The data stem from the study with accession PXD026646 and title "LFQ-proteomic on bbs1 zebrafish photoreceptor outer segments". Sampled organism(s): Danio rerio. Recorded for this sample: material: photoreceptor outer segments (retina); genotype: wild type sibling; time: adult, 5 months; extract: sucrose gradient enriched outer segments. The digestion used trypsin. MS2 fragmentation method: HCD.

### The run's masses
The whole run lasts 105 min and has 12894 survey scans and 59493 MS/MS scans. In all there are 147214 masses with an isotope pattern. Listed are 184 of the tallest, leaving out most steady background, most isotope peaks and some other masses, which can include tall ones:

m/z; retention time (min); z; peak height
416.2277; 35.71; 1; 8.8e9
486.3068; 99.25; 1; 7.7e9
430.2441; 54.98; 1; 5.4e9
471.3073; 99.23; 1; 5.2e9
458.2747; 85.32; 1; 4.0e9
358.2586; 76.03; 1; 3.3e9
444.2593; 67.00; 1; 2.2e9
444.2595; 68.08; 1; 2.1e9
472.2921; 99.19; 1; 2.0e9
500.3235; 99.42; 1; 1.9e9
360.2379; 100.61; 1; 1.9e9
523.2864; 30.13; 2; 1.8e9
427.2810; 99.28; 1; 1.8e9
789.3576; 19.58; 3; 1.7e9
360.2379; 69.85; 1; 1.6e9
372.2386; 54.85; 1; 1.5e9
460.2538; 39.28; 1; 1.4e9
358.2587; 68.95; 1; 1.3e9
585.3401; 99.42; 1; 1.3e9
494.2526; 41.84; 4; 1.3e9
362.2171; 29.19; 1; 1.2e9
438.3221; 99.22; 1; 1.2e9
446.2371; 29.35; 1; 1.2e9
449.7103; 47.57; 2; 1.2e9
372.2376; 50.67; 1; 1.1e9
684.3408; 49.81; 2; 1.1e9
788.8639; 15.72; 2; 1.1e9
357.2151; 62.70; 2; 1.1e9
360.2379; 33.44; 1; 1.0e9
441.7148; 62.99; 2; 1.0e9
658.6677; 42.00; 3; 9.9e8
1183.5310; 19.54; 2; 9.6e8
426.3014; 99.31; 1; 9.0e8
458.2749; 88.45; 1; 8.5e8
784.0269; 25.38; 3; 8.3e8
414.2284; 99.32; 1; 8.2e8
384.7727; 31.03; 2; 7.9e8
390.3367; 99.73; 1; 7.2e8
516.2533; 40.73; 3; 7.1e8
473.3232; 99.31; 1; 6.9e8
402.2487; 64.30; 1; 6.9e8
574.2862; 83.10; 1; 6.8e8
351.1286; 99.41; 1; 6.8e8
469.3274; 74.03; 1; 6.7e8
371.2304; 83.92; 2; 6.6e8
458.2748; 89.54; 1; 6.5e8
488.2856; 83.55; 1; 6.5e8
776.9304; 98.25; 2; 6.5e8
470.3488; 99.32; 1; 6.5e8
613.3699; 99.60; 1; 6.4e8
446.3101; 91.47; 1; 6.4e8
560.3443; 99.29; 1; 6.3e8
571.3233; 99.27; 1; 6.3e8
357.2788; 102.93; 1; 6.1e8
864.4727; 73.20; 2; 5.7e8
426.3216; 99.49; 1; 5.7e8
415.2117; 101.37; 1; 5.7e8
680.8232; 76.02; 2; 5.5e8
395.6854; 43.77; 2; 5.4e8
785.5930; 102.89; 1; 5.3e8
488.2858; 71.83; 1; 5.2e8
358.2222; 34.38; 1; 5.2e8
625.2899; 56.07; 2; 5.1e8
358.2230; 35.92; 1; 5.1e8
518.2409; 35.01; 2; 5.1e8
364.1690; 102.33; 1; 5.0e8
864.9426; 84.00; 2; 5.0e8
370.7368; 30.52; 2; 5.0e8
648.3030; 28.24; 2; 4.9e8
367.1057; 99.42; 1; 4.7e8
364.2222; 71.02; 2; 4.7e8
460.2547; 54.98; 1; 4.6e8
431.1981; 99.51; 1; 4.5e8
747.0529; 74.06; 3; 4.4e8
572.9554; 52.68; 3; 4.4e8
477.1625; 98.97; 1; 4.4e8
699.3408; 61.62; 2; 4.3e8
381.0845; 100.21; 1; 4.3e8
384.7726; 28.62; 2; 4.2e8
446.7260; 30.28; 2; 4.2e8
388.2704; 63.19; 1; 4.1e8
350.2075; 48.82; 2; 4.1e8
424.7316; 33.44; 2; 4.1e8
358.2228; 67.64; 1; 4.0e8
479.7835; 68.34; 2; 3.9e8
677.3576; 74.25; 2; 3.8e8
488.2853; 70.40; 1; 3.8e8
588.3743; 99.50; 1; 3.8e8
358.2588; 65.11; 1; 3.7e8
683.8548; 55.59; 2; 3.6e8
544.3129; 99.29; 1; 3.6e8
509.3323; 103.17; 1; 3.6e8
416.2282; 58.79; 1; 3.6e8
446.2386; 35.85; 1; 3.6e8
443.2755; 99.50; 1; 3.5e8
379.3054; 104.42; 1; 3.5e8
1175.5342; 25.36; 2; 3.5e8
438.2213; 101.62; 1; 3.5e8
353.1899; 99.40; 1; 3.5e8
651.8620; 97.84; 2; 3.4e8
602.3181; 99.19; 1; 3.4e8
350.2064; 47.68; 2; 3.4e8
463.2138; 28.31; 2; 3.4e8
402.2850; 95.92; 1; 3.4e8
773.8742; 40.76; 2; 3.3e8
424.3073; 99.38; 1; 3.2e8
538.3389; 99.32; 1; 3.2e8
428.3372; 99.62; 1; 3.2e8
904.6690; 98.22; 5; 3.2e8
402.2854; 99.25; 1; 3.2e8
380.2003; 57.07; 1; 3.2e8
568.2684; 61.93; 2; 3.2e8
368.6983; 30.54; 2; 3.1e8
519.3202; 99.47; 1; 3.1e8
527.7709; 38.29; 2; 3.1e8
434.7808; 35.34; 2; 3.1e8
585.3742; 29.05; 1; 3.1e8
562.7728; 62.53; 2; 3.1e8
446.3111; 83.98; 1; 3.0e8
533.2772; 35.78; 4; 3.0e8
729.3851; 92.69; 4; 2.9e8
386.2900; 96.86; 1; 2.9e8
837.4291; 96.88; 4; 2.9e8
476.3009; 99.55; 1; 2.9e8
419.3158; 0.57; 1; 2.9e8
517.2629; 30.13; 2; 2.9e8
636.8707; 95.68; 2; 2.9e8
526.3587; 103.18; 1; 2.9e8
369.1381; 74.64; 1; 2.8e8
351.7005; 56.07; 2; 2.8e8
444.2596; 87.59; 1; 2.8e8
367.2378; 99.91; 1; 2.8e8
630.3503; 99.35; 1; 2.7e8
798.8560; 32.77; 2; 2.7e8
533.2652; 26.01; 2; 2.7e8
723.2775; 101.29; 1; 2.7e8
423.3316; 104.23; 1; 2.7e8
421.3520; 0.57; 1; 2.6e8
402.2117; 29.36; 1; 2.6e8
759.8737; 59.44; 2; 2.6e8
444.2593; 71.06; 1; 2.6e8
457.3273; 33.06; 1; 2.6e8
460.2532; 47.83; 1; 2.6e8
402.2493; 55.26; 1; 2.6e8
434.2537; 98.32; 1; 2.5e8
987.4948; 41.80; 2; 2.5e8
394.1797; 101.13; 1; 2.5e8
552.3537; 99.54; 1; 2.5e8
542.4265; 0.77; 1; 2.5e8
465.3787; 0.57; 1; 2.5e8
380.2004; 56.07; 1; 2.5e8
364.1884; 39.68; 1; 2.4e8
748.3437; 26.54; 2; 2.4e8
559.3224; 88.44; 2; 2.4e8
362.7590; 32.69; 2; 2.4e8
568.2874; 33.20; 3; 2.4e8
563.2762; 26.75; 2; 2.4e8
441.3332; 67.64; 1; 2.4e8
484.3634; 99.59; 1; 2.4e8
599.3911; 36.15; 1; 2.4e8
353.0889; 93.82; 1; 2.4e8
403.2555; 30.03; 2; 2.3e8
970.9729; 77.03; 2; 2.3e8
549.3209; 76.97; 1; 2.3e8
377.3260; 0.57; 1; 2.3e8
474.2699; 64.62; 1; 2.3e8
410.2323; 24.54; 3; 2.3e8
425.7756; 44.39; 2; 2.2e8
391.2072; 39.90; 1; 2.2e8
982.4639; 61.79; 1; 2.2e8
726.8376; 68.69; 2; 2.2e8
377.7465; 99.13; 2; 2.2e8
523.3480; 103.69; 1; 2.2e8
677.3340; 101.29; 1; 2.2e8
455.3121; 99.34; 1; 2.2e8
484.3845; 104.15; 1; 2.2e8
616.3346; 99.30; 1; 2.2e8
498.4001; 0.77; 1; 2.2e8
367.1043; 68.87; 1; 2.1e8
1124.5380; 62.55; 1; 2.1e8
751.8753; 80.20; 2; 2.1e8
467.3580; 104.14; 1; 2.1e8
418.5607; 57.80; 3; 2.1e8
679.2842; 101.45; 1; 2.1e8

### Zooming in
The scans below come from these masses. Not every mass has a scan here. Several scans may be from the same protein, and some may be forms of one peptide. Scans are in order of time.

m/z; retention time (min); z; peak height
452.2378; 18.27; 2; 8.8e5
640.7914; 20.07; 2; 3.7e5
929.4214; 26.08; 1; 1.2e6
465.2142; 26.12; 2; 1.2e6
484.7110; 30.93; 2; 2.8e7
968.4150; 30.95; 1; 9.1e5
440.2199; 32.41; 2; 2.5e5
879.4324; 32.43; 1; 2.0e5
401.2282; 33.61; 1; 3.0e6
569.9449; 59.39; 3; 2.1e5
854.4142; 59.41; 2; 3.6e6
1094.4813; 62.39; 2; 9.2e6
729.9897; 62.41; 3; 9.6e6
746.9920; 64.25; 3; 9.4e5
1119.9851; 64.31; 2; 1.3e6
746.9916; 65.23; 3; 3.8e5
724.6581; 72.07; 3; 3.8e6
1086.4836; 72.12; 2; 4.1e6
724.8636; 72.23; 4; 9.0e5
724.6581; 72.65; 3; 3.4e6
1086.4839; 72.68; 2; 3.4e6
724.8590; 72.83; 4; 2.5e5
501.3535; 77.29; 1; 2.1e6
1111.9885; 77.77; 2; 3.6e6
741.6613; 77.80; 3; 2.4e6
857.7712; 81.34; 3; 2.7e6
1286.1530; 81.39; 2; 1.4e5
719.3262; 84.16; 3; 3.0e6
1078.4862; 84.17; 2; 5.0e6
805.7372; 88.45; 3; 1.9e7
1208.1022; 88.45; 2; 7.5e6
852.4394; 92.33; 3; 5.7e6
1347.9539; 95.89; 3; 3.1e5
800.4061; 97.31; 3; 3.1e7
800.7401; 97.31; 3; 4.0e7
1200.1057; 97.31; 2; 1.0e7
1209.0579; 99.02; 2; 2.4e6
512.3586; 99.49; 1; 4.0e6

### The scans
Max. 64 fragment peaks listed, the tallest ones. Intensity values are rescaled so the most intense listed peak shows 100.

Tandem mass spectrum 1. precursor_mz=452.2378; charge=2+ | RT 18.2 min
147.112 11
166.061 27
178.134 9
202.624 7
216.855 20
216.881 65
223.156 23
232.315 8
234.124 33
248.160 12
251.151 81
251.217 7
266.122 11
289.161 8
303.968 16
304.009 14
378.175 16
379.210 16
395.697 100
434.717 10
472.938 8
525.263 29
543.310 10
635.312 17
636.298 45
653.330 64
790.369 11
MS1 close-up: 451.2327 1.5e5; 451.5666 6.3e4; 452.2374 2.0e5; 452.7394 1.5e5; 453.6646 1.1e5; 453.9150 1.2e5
Peak identities:
y1	147.112
a2	223.156
y2	248.160
b2	251.151
b3	379.210
y7^2+	395.697
y5	525.263
y6-H2O	635.312
y6-NH3	636.298
y6	653.330
y7	790.369
Candidate sequences: {"LHQGGYTK": 0.99}

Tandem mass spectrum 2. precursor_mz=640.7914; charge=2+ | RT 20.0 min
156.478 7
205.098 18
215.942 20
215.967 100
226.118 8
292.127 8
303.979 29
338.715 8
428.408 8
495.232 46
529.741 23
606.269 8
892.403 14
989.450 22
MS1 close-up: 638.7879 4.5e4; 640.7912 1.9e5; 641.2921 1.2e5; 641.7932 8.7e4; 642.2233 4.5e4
Peak identities:
b2	205.098
b3	292.127
y9^2+	495.232
y10-H2O^2+	529.741
y5	606.269
y8	892.403
y9	989.450
Candidate sequences: {"FGSPSAQEDSQK": 0.90}

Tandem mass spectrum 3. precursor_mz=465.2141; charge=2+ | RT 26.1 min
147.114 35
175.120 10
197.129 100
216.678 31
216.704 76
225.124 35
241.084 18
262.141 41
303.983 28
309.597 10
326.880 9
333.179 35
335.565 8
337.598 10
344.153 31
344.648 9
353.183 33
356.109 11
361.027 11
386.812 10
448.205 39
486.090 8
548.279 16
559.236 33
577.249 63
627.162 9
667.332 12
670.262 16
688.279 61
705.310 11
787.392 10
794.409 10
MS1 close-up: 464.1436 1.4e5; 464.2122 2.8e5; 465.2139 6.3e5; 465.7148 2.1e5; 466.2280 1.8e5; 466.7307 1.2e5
Peak identities:
y1	147.114
a2	197.129
b2	225.124
y2	262.141
y3	333.179
y6-H2O^2+	344.153
y6-NH3^2+	344.648
b3	353.183
y4	448.205
y5-H2O	559.236
y5	577.249
y6-NH3	688.279
y6	705.310
Candidate sequences: {"[Gln->pyro-Glu]-QLQEDADK": 0.99}

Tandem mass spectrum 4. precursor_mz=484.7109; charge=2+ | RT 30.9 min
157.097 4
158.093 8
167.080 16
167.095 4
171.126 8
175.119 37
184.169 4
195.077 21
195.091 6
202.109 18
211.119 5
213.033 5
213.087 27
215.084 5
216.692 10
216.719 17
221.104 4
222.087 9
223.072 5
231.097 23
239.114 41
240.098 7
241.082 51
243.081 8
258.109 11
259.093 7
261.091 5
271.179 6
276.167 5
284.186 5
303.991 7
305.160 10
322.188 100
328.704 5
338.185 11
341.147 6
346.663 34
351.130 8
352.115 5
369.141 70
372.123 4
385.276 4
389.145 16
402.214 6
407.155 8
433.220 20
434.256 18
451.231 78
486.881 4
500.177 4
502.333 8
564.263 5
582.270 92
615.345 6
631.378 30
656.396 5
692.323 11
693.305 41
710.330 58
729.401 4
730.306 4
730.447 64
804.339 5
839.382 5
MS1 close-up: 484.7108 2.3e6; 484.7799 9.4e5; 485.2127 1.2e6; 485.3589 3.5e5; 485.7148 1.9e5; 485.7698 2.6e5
Peak identities:
y1-NH3	158.093
y1	175.119
a2	231.097
internal EQ-H2O	240.098
b2-H2O	241.082
internal ME-H2O	243.081
internal EQ	258.109
b2	259.093
internal ME	261.091
y2-NH3	305.160
y2	322.188
y5-H2O^2+	346.663
b3-H2O	369.141
y3-H2O	433.220
y3	451.231
b4-H2O	500.177
y4-H2O	564.263
y4	582.270
y5-H2O	692.323
y5-NH3	693.305
y5	710.330
Candidate sequences: {"EEQMEFR": 0.99}
Likely interfering peptide: THVELITR, charge 2, m/z 484.78; its peaks: b2 239.114, y2 276.167, b3 338.185, y4 502.333, y5 631.378, y6 730.447

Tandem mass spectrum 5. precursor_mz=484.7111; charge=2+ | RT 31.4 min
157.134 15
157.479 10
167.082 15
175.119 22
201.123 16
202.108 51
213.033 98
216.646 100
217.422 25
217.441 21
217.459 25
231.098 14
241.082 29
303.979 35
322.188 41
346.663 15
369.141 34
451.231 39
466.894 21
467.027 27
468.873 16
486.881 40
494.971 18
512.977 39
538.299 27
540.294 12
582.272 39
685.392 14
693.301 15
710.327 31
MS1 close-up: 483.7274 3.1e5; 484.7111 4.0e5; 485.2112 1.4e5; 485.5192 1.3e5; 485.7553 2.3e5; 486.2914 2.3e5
Same precursor as scan 4. The peaks in common include scan 4's y1, y2, y3, y4 and y5.
Peak identities:
y1	175.119
a2	231.098
b2-H2O	241.082
y2	322.188
y5-H2O^2+	346.663
b3-H2O	369.141
y3	451.231
y4	582.272
y5-NH3	693.301
y5	710.327
Candidate sequences: {"EEQMEFR": 0.99}

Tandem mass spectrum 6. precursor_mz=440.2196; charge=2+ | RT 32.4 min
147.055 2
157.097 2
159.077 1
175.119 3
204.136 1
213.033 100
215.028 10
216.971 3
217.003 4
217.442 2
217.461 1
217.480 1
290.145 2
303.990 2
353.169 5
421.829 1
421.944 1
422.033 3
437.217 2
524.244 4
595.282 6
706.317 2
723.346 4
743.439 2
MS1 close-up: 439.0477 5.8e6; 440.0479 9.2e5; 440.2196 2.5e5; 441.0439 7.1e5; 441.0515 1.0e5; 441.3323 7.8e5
Peak identities:
b2	157.097
y1	175.119
y2	290.145
y6-H2O^2+	353.169
y3	437.217
y4	524.244
y5	595.282
y6-NH3	706.317
y6	723.346
Candidate sequences: {"GVQASFDR": 0.99}

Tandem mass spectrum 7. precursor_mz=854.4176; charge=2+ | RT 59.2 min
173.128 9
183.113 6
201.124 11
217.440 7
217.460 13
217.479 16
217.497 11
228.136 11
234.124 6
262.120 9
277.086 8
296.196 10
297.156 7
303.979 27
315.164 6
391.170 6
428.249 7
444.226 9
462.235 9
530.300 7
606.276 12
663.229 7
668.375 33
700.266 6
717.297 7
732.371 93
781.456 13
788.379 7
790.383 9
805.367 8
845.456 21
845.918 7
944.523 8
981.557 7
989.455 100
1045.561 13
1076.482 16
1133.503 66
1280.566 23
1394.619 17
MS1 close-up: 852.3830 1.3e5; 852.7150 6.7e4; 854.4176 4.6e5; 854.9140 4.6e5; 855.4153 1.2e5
Peak identities:
a2	173.128
b2-H2O	183.113
b2	201.124
internal IN	228.136
internal NF-CO	234.124
internal NF	262.120
b3-H2O	296.196
internal SIN-H2O	297.156
internal SIN	315.164
b4	428.249
internal SINF	462.235
y5	606.276
y6-NH3	717.297
y7	805.367
y9	989.455
y10	1076.482
y11	1133.503
y12	1280.566
y13	1394.619
Candidate sequences: {"LSINFGSPSAQEDSQK": 0.90}

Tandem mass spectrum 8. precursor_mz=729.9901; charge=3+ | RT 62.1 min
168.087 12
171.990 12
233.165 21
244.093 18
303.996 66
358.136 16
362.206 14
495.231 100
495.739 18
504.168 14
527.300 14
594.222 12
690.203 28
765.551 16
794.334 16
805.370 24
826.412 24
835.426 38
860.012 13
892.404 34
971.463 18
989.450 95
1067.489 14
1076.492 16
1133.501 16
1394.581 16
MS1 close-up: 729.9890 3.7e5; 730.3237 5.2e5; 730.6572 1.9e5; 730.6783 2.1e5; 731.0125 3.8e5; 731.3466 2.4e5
Against scan 7, this peptide measures about 480.13 Da heavier. Recurring here: scan 7's y7, y9, y10 and y11.
Peak identities:
y3	362.206
y9^2+	495.231
b5	594.222
b7	794.334
y7	805.370
y8	892.404
y9	989.450
y10	1076.492
y11	1133.501
Candidate sequences: {"GM[Oxidation]EM[Oxidation]LSINFGSPSAQEDSQK": 0.90}

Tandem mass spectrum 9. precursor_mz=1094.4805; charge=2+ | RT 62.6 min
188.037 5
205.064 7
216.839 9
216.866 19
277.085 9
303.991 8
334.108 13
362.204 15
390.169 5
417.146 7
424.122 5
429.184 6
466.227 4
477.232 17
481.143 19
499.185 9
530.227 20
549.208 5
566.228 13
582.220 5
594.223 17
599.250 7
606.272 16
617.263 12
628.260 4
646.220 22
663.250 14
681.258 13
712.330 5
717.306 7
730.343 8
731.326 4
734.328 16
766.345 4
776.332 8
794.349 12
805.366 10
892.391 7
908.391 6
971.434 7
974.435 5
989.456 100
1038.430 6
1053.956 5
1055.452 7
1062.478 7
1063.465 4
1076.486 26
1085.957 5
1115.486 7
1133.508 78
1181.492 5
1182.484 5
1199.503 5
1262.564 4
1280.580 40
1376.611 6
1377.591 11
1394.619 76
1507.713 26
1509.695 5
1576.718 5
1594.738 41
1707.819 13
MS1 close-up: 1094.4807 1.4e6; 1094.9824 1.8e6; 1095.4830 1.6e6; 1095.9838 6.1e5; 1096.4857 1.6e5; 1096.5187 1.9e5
Same neutral mass as scan 8, in a different charge state. Shared peaks include scan 8's b5, b7, y3, y7, y8, y9, y10 and y11.
Peak identities:
b2	205.064
internal M[Oxidation]E	277.085
b3	334.108
y3	362.204
internal EM[Oxidation]L	390.169
b4-CH4SO	417.146
internal M[Oxidation]EM[Oxidation]	424.122
y4	477.232
b4	481.143
y10-NH3^2+	530.227
a5	566.228
b5	594.223
y5	606.272
b6-CH4SO	617.263
internal PSAQED	628.260
b6-H2O	663.250
b6	681.258
y6-NH3	717.306
b7-CH4SO	730.343
y6	734.328
a7	766.345
b7-H2O	776.332
b7	794.349
y7	805.366
y8	892.391
b8	908.391
y9-H2O	971.434
y9	989.456
b9-NH3	1038.430
b9	1055.452
p-CH4SO^2+	1062.478
y10	1076.486
p-NH3^2+	1085.957
y11-H2O	1115.486
y11	1133.508
b11-H2O	1181.492
b11-NH3	1182.484
b11	1199.503
y12-H2O	1262.564
y12	1280.580
y13-H2O	1376.611
y13-NH3	1377.591
y13	1394.619
y14	1507.713
y15-H2O	1576.718
y15	1594.738
y16	1707.819
Candidate sequences: {"GM[Oxidation]EM[Oxidation]LSINFGSPSAQEDSQK": 0.99}

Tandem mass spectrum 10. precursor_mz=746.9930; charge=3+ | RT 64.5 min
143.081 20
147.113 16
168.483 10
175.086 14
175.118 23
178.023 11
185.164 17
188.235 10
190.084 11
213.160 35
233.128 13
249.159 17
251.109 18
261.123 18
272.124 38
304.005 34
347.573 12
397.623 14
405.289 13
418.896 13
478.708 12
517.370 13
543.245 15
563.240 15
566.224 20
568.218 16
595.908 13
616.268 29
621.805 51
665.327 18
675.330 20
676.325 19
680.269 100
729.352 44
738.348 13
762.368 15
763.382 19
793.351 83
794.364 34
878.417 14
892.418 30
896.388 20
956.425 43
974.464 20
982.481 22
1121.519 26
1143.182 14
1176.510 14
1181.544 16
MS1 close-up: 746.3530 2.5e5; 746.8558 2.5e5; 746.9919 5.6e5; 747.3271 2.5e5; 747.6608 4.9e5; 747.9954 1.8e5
Peak identities:
b2	143.081
y1	175.118
b3	272.124
y7^2+	478.708
b5	563.240
y4	566.224
y5-CH4SO	616.268
b6	676.325
y5	680.269
y6-CH4SO	729.352
y6	793.351
y7-CH4SO	892.418
y7	956.425
y9	1176.510
Candidate sequences: {"AAEYQLNDSAGYYLNEM[Oxidation]DR": 0.99}

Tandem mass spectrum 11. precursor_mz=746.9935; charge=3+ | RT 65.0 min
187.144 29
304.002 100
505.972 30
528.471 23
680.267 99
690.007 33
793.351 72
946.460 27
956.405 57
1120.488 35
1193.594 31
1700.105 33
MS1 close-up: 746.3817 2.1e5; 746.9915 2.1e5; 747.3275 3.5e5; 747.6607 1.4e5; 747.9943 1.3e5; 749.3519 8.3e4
The same precursor as scan 10. Recurring here: scan 10's y5, y6 and y7.
Peak identities:
y5	680.267
y6	793.351
y7	956.405
b11	1120.488
Candidate sequences: {"AAEYQLNDSAGYYLNEM[Oxidation]DR": 0.60}

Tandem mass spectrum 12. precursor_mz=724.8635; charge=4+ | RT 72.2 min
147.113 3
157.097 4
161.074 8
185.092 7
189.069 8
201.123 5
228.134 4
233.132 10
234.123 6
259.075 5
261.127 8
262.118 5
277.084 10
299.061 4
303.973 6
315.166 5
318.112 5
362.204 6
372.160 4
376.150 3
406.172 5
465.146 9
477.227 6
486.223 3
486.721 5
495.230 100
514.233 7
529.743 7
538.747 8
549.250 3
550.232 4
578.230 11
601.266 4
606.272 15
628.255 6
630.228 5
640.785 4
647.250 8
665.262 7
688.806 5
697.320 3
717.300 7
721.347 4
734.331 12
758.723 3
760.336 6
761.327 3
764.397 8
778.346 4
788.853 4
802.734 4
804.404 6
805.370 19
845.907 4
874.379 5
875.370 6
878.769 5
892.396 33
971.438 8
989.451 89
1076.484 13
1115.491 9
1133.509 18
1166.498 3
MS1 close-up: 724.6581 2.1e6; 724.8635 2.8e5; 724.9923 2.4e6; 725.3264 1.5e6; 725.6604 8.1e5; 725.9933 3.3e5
Peak identities:
y1	147.113
internal SP-CO	157.097
internal GM-CO	161.074
internal SP	185.092
internal GM	189.069
internal LS	201.123
internal IN	228.134
internal M[Oxidation]L-CO	233.132
internal NF-CO	234.123
internal EM[Oxidation]-H2O	259.075
internal M[Oxidation]L	261.127
internal NF	262.118
internal EM[Oxidation]	277.084
internal SIN	315.166
internal GME	318.112
y3	362.204
internal NFGS	406.172
internal GMEM[Oxidation]	465.146
y4	477.227
y9-H2O^2+	486.223
y9-NH3^2+	486.721
y9^2+	495.230
y10-H2O^2+	529.743
y10^2+	538.747
y5	606.272
internal PSAQED	628.255
y12^2+	640.785
y13-H2O^2+	688.806
y6-NH3	717.300
y6	734.331
y15-H2O^2+	788.853
y7	805.370
y16-NH3^2+	845.907
y8-H2O	874.379
y8-NH3	875.370
y8	892.396
y9-H2O	971.438
y9	989.451
y10	1076.484
y11-H2O	1115.491
y11	1133.509
Candidate sequences: {"SALAIIRGMEM[Oxidation]LSINFGSPSAQEDSQK": 0.45, "SALAIIRGM[Oxidation]EMLSINFGSPSAQEDSQK": 0.40}
Localization is not certain.

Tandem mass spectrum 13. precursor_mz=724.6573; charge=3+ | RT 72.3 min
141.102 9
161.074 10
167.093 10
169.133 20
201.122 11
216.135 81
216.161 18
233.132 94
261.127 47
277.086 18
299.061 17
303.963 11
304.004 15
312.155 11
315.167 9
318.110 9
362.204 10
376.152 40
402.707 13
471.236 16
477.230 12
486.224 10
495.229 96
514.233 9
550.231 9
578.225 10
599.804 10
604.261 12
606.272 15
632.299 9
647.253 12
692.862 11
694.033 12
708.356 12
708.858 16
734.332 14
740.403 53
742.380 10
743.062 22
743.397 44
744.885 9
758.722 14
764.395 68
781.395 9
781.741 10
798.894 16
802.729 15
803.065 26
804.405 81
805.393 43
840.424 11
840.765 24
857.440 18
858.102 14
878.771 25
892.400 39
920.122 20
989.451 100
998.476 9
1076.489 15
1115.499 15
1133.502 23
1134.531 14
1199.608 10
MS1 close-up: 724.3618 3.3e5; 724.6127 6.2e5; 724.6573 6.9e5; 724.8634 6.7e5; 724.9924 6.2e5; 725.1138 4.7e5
Relative to scan 9, the neutral mass is about 16.00 Da lighter. The peaks in common include scan 9's y3, y4, y5, y6, y9, y10 and y11. Moved by the same mass: scan 9's b3 to 318.110, b5 to 578.225, b8 to 892.400.
Peak identities:
a2	161.074
internal SIN	315.167
b3	318.110
y3	362.204
y4	477.230
y9-H2O^2+	486.224
y9^2+	495.229
b5-CH4SO	514.233
b5	578.225
y5	606.272
b6-H2O	647.253
y6	734.332
b8	892.400
y9	989.451
y10	1076.489
y11-H2O	1115.499
y11	1133.502
Candidate sequences: {"GMEM[Oxidation]LSINFGSPSAQEDSQK": 0.90, "GM[Oxidation]EMLSINFGSPSAQEDSQK": 0.05}
Localization is not certain.

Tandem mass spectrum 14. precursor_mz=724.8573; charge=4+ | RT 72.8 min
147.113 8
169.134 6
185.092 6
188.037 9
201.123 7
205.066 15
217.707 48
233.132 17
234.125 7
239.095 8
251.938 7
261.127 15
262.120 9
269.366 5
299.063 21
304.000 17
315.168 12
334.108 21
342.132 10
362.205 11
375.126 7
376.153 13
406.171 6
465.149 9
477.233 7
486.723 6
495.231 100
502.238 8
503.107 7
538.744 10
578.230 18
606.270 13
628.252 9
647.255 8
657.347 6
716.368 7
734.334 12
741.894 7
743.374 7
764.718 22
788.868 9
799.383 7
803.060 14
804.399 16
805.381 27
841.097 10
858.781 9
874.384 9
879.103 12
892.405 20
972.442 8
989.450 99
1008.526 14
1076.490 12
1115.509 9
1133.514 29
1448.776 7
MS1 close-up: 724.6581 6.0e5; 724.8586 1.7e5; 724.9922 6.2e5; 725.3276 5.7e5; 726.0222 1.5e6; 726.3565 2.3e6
Peak identities:
y1	147.113
internal SP	185.092
internal LS	201.123
internal GM[Oxidation]	205.066
internal NF-CO	234.125
internal NF	262.120
internal SIN	315.168
internal GM[Oxidation]E	334.108
y3	362.205
internal NFGS	406.171
internal GM[Oxidation]EM	465.149
y4	477.233
y9-NH3^2+	486.723
y9^2+	495.231
y10^2+	538.744
y5	606.270
y6	734.334
y15-H2O^2+	788.868
y7	805.381
y8-H2O	874.384
y8	892.405
y9-NH3	972.442
y9	989.450
y10	1076.490
y11-H2O	1115.509
y11	1133.514
Candidate sequences: {"SALAIIRGM[Oxidation]EMLSINFGSPSAQEDSQK": 0.45, "SALAIIRGMEM[Oxidation]LSINFGSPSAQEDSQK": 0.45}
Localization is not certain.

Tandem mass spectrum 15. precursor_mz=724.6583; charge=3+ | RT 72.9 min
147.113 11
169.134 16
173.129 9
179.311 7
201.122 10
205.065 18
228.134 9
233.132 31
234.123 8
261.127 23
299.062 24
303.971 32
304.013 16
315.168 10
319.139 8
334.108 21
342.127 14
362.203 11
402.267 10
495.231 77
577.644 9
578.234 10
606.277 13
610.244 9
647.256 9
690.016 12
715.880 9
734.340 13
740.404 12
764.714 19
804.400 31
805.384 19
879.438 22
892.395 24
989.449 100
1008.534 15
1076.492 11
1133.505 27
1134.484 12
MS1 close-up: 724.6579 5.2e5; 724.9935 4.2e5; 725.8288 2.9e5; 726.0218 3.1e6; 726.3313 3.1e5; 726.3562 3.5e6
Same precursor as scan 13. A modification may sit on another residue here, which would move the fragments between the two sites. Shared peaks include scan 13's b8, y3, y5, y6, y9, y9^2+, y10 and y11.
Peak identities:
y1	147.113
internal LS-CO	173.129
internal LS	201.122
b2	205.065
internal IN	228.134
internal SIN	315.168
internal NFG	319.139
b3	334.108
y3	362.203
y9^2+	495.231
b5	578.234
y5	606.277
b6-H2O	647.256
y6	734.340
y7	805.384
b8	892.395
y9	989.449
y10	1076.492
y11	1133.505
Candidate sequences: {"GM[Oxidation]EMLSINFGSPSAQEDSQK": 0.98}

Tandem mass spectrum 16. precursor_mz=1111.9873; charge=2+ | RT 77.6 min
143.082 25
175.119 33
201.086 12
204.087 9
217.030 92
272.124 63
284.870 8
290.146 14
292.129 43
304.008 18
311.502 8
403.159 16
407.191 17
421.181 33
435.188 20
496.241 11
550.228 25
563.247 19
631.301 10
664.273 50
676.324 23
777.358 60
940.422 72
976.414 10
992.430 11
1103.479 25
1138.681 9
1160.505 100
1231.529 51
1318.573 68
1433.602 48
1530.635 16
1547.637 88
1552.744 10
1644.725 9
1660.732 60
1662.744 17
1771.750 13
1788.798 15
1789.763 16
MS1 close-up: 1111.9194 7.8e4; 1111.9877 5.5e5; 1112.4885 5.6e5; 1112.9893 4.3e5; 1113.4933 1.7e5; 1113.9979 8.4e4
Relative to scan 10, the neutral mass is about 16.00 Da lighter. Shared peaks include that scan's b2, b3, b5, b6 and y1. Shifted by that mass: scan 10's y4 to 550.228, y5 to 664.273, y6 to 777.358, y7 to 940.422, y9 to 1160.505.
Peak identities:
b2	143.082
y1	175.119
internal AE	201.086
b3	272.124
y2	290.146
internal YQ	292.129
a4	407.191
y3	421.181
b4	435.188
y4	550.228
b5	563.247
y5	664.273
b6	676.324
y6	777.358
y7	940.422
b9	992.430
y8	1103.479
y9	1160.505
y10	1231.529
y11	1318.573
y12	1433.602
y13-NH3	1530.635
y13	1547.637
y14	1660.732
y15-NH3	1771.750
y15	1788.798
Candidate sequences: {"AAEYQLNDSAGYYLNEMDR": 0.99}

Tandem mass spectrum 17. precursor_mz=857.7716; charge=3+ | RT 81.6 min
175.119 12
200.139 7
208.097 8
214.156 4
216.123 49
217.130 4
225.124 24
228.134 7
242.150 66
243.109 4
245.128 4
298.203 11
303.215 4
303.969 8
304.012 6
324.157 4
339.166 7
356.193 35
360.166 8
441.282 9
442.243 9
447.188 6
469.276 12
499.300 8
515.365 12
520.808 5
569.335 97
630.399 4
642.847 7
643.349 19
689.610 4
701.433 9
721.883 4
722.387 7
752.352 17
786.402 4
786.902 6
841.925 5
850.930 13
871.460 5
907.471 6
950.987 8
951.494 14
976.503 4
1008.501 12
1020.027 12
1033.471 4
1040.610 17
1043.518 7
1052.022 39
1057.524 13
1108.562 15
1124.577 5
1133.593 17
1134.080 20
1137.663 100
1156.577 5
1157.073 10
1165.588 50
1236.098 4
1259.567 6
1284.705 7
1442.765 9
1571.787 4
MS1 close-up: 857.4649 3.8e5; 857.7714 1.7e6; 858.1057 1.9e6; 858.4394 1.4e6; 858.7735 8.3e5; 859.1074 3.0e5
Peak identities:
y1	175.119
y3-NH3^2+	200.139
a2	214.156
b2-NH3	225.124
internal NL	228.134
b2	242.150
internal QN	243.109
y2	303.215
internal PPE	324.157
b3-NH3	339.166
b3	356.193
a4	441.282
b4	469.276
y4	515.365
y9^2+	520.808
y10^2+	569.335
y5	630.399
y11^2+	642.847
y6	701.433
y13^2+	721.883
y13^2+ 13C	722.387
y14^2+	786.402
y14^2+ 13C	786.902
y15-H2O^2+	841.925
y15^2+	850.930
b8	871.460
y16^2+	907.471
y17^2+	950.987
y17^2+ 13C	951.494
y18-CH4SO^2+	976.503
y18^2+	1008.501
y9	1040.610
y19^2+	1052.022
y20^2+	1108.562
y10	1137.663
y21-H2O^2+	1156.577
y21-NH3^2+	1157.073
y21^2+	1165.588
y11	1284.705
y13	1442.765
Candidate sequences: {"LQNLSDSIEEGTM[Oxidation]PPELADVIKR": 0.99}

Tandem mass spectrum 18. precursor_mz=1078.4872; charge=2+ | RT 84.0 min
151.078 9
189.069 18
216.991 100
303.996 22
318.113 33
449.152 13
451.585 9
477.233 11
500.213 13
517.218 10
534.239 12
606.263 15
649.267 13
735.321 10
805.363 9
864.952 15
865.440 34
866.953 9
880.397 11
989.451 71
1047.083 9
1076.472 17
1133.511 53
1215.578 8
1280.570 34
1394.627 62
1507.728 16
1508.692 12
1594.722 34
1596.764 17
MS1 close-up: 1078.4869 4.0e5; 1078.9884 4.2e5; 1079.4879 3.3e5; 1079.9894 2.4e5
Compared with scan 13, this peptide measures about 15.99 Da lighter. The peaks in common include that scan's b3, y4, y5, y9, y10 and y11.
Peak identities:
b2	189.069
b3	318.113
b4	449.152
y4	477.233
y5	606.263
b6	649.267
y7	805.363
y9	989.451
y10	1076.472
y11	1133.511
y12	1280.570
y13	1394.627
y14	1507.728
y15	1594.722
Candidate sequences: {"GMEMLSINFGSPSAQEDSQK": 0.99}

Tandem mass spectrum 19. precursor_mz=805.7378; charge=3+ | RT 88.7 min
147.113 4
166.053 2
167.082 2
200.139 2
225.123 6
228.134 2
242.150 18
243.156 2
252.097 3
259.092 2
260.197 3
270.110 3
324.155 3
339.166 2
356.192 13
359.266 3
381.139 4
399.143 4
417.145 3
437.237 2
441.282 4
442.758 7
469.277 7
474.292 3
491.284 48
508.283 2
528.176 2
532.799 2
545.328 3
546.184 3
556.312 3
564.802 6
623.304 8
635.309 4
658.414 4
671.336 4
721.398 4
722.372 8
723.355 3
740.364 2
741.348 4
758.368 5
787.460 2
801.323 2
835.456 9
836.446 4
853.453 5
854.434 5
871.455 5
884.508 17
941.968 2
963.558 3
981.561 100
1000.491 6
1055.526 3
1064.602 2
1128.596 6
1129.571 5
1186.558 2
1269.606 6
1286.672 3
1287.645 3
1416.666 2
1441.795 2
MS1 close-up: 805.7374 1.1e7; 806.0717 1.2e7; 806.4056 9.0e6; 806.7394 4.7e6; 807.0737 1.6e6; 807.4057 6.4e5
Compared with scan 17, this peptide measures about 156.10 Da lighter. The peaks in common include that scan's b2, b3, b4 and b8. Moved by the same mass: that scan's y2 to 147.113 (y1 here), y4 to 359.266 (y3 here), y5 to 474.292 (y4 here), y6 to 545.328 (y5 here), y9 to 884.508 (y8 here).
Peak identities:
y1	147.113
internal NL-CO	200.139
b2-NH3	225.123
internal NL	228.134
b2	242.150
internal EE	259.092
y2	260.197
internal PPE	324.155
b3-NH3	339.166
b3	356.192
y3	359.266
internal PPEL	437.237
a4	441.282
y8^2+	442.758
b4	469.277
y4	474.292
y9^2+	491.284
y10-CH4SO^2+	532.799
y5	545.328
b5	556.312
y10^2+	564.802
internal PPELAD	623.304
y6	658.414
b6	671.336
b7-H2O	740.364
b7-NH3	741.348
b7	758.368
y7	787.460
b8	871.455
y8	884.508
y9-H2O	963.558
y9	981.561
b9	1000.491
y10-CH4SO	1064.602
y10	1128.596
b11	1186.558
b12-H2O	1269.606
y12	1286.672
Candidate sequences: {"LQNLSDSIEEGTM[Oxidation]PPELADVIK": 0.99}

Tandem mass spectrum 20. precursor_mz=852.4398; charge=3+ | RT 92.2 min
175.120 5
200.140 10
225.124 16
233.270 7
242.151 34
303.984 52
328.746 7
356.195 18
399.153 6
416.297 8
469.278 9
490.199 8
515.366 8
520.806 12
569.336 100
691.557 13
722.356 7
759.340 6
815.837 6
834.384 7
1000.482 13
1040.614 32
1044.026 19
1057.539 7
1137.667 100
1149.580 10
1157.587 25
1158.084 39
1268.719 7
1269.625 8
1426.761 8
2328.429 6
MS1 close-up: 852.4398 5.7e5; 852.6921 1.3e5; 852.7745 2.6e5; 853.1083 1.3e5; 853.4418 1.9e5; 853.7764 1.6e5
Against scan 17, the neutral mass is about 16.00 Da lighter. Shared peaks include scan 17's b3, b4, y1, y4, y9, y9^2+, y10 and y10^2+. Shifted by that mass, divided by the ion's charge: scan 17's y11 to 1268.719, y13 to 1426.761, y19^2+ to 1044.026, y21^2+ to 1157.587.
Peak identities:
y1	175.120
y3-NH3^2+	200.140
b2-NH3	225.124
b2	242.151
b3	356.195
y3	416.297
b4	469.278
y4	515.366
y9^2+	520.806
y10^2+	569.336
b9	1000.482
y9	1040.614
y19^2+	1044.026
y10	1137.667
y21^2+	1157.587
y21^2+ 13C	1158.084
y11	1268.719
y13	1426.761
Candidate sequences: {"LQNLSDSIEEGTMPPELADVIKR": 0.99}

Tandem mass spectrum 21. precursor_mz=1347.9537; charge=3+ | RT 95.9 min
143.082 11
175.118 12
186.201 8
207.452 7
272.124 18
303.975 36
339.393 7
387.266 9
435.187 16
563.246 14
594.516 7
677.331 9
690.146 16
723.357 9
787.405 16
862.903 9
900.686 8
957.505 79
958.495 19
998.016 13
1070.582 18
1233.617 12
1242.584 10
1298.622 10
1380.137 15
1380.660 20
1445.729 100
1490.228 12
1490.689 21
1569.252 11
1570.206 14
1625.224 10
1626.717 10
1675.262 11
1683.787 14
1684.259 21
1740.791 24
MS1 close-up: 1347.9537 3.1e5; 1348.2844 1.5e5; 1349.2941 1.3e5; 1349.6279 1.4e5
Peak identities:
b2	143.082
y1	175.118
b3	272.124
y3	387.266
b4	435.187
b5	563.246
y12^2+	723.357
y13^2+	787.405
y14^2+	862.903
y8	957.505
y9	1070.582
y21^2+	1298.622
y22^2+	1380.137
y12	1445.729
y26^2+	1569.252
y27^2+	1626.717
y28-NH3^2+	1675.262
y28^2+	1683.787
Candidate sequences: {"AAEYQLNDSAGYYLNEMDRIC[Trioxidation]KPDYLPTEQDVLR": 0.35}

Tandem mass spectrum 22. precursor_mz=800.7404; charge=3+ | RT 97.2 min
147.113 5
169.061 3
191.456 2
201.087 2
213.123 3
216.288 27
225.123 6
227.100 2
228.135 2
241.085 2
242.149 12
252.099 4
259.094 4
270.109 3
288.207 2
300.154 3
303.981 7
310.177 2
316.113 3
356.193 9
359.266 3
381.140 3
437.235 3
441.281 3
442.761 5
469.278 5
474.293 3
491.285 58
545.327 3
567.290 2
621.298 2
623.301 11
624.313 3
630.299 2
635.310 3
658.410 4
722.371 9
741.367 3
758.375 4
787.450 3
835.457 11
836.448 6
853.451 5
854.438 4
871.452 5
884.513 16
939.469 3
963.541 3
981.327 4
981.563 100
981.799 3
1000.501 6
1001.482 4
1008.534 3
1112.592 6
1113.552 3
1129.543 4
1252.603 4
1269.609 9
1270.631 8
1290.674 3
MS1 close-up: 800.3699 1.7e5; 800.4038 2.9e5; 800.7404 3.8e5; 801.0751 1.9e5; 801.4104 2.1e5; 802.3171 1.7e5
Peak identities:
y1	147.113
b2-NH3	225.123
internal NL	228.135
internal EE-H2O	241.085
b2	242.149
internal EE	259.094
internal LAD	300.154
internal EEG	316.113
b3	356.193
y3	359.266
a4	441.281
y8^2+	442.761
b4	469.278
y4	474.293
y9^2+	491.285
y5	545.327
internal PPELAD	623.301
y6	658.410
b7	758.375
y7	787.450
b8-H2O	853.451
b8-NH3	854.438
b8	871.452
y8	884.513
y9-H2O	963.541
y9	981.563
b9	1000.501
y10	1112.592
b10	1129.543
b12-H2O	1269.609
Candidate sequences: {"LQNLSDSIEEGTMPPELADVIK with an M+1 precursor": 0.99}

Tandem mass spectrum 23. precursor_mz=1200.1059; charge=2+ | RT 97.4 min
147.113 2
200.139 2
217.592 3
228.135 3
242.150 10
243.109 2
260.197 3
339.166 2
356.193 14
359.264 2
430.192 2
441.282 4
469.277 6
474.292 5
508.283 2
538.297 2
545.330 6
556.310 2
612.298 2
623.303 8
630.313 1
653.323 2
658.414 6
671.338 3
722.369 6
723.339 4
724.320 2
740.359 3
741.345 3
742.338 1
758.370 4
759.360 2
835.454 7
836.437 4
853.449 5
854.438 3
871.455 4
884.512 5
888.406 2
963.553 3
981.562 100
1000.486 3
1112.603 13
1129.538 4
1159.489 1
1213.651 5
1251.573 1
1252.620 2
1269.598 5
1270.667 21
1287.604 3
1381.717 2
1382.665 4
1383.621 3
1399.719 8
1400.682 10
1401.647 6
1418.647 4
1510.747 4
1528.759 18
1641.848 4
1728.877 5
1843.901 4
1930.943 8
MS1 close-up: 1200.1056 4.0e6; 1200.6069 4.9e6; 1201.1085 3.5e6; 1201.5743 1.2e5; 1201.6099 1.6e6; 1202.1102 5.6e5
Relative to scan 19, this peptide measures about 15.99 Da lighter. Recurring here: scan 19's y1, y2, y3, y4, y5, y6, y8 and y9. Moved by the same mass: that scan's y10 to 1112.603, y12 to 1270.667.
Peak identities:
y1	147.113
internal NL-CO	200.139
internal NL	228.135
b2	242.150
internal QN	243.109
y2	260.197
b3-NH3	339.166
b3	356.193
y3	359.264
internal NLSD	430.192
a4	441.282
b4	469.277
y4	474.292
b5-H2O	538.297
y5	545.330
b5	556.310
internal PPELAD	623.303
b6-H2O	653.323
y6	658.414
b6	671.338
b7-H2O	740.359
b7-NH3	741.345
b7	758.370
b8-H2O	853.449
b8	871.455
y8	884.512
y9-H2O	963.553
y9	981.562
b9	1000.486
y10	1112.603
b10	1129.538
y11	1213.651
b12-H2O	1269.598
y12	1270.667
b12	1287.604
y13	1399.719
b13	1418.647
y14-H2O	1510.747
y14	1528.759
y15	1641.848
y16	1728.877
y17	1843.901
y18	1930.943
Candidate sequences: {"LQNLSDSIEEGTMPPELADVIK": 0.99}

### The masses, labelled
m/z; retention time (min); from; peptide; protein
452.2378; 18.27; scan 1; LHQGGYTK; gnat2
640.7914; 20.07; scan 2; FGSPSAQEDSQK; gnat2
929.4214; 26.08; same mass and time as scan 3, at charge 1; [Gln->pyro-Glu]-QLQEDADK; gnat2
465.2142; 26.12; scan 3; [Gln->pyro-Glu]-QLQEDADK; gnat2
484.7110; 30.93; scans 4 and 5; EEQMEFR; gnat2
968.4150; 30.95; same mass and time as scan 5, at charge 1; EEQMEFR; gnat2
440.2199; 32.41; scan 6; GVQASFDR; gnat2
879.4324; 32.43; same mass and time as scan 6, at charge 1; GVQASFDR; gnat2
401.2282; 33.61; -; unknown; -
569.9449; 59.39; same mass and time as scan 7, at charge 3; LSINFGSPSAQEDSQK; gnat2
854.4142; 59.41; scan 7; LSINFGSPSAQEDSQK; gnat2
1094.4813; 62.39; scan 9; GM[Oxidation]EM[Oxidation]LSINFGSPSAQEDSQK; gnat2
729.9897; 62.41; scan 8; GM[Oxidation]EM[Oxidation]LSINFGSPSAQEDSQK; gnat2
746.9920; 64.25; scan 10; AAEYQLNDSAGYYLNEM[Oxidation]DR; gnat2
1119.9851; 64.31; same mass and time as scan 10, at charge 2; AAEYQLNDSAGYYLNEM[Oxidation]DR; gnat2
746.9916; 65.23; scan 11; AAEYQLNDSAGYYLNEM[Oxidation]DR (uncertain); gnat2, if the peptide is right
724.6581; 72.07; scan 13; GMEM[Oxidation]LSINFGSPSAQEDSQK (site uncertain); gnat2
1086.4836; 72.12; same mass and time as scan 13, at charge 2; GMEM[Oxidation]LSINFGSPSAQEDSQK (site uncertain); gnat2
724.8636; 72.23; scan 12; SALAIIRGMEM[Oxidation]LSINFGSPSAQEDSQK (site uncertain); gnat2
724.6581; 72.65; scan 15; GM[Oxidation]EMLSINFGSPSAQEDSQK; gnat2
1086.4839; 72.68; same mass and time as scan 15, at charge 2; GM[Oxidation]EMLSINFGSPSAQEDSQK; gnat2
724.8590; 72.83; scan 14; SALAIIRGM[Oxidation]EMLSINFGSPSAQEDSQK (site uncertain); gnat2
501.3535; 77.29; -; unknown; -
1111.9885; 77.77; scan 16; AAEYQLNDSAGYYLNEMDR; gnat2
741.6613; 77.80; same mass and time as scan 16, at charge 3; AAEYQLNDSAGYYLNEMDR; gnat2
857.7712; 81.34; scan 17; LQNLSDSIEEGTM[Oxidation]PPELADVIKR; gnat2
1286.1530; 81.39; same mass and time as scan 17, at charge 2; LQNLSDSIEEGTM[Oxidation]PPELADVIKR; gnat2
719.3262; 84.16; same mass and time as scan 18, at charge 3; GMEMLSINFGSPSAQEDSQK; gnat2
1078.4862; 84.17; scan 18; GMEMLSINFGSPSAQEDSQK; gnat2
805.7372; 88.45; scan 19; LQNLSDSIEEGTM[Oxidation]PPELADVIK; gnat2
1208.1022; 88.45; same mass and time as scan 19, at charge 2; LQNLSDSIEEGTM[Oxidation]PPELADVIK; gnat2
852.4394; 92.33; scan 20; LQNLSDSIEEGTMPPELADVIKR; gnat2
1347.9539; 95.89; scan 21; AAEYQLNDSAGYYLNEMDRIC[Trioxidation]KPDYLPTEQDVLR (only a guess); gnat2, if the peptide is right
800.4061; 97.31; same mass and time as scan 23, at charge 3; LQNLSDSIEEGTMPPELADVIK; gnat2
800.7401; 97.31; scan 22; LQNLSDSIEEGTMPPELADVIK with an M+1 precursor; gnat2
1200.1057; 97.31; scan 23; LQNLSDSIEEGTMPPELADVIK; gnat2
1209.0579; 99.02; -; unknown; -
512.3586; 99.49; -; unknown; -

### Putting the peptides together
- Scans 1, 2, 3, 4, 5, 6, 7, 8, 9, 10, 12, 13, 14, 15, 16, 17, 18, 19, 20, 22 and 23: 11 peptides of Guanine nucleotide-binding protein G(T) subunit alpha-2 isoform X1 (gnat2, A0AC58G638). These scans cover residues 22-29, 56-70, 80-129 and 135-161 of its 354 residues. Scans 11 and 21 may belong here too.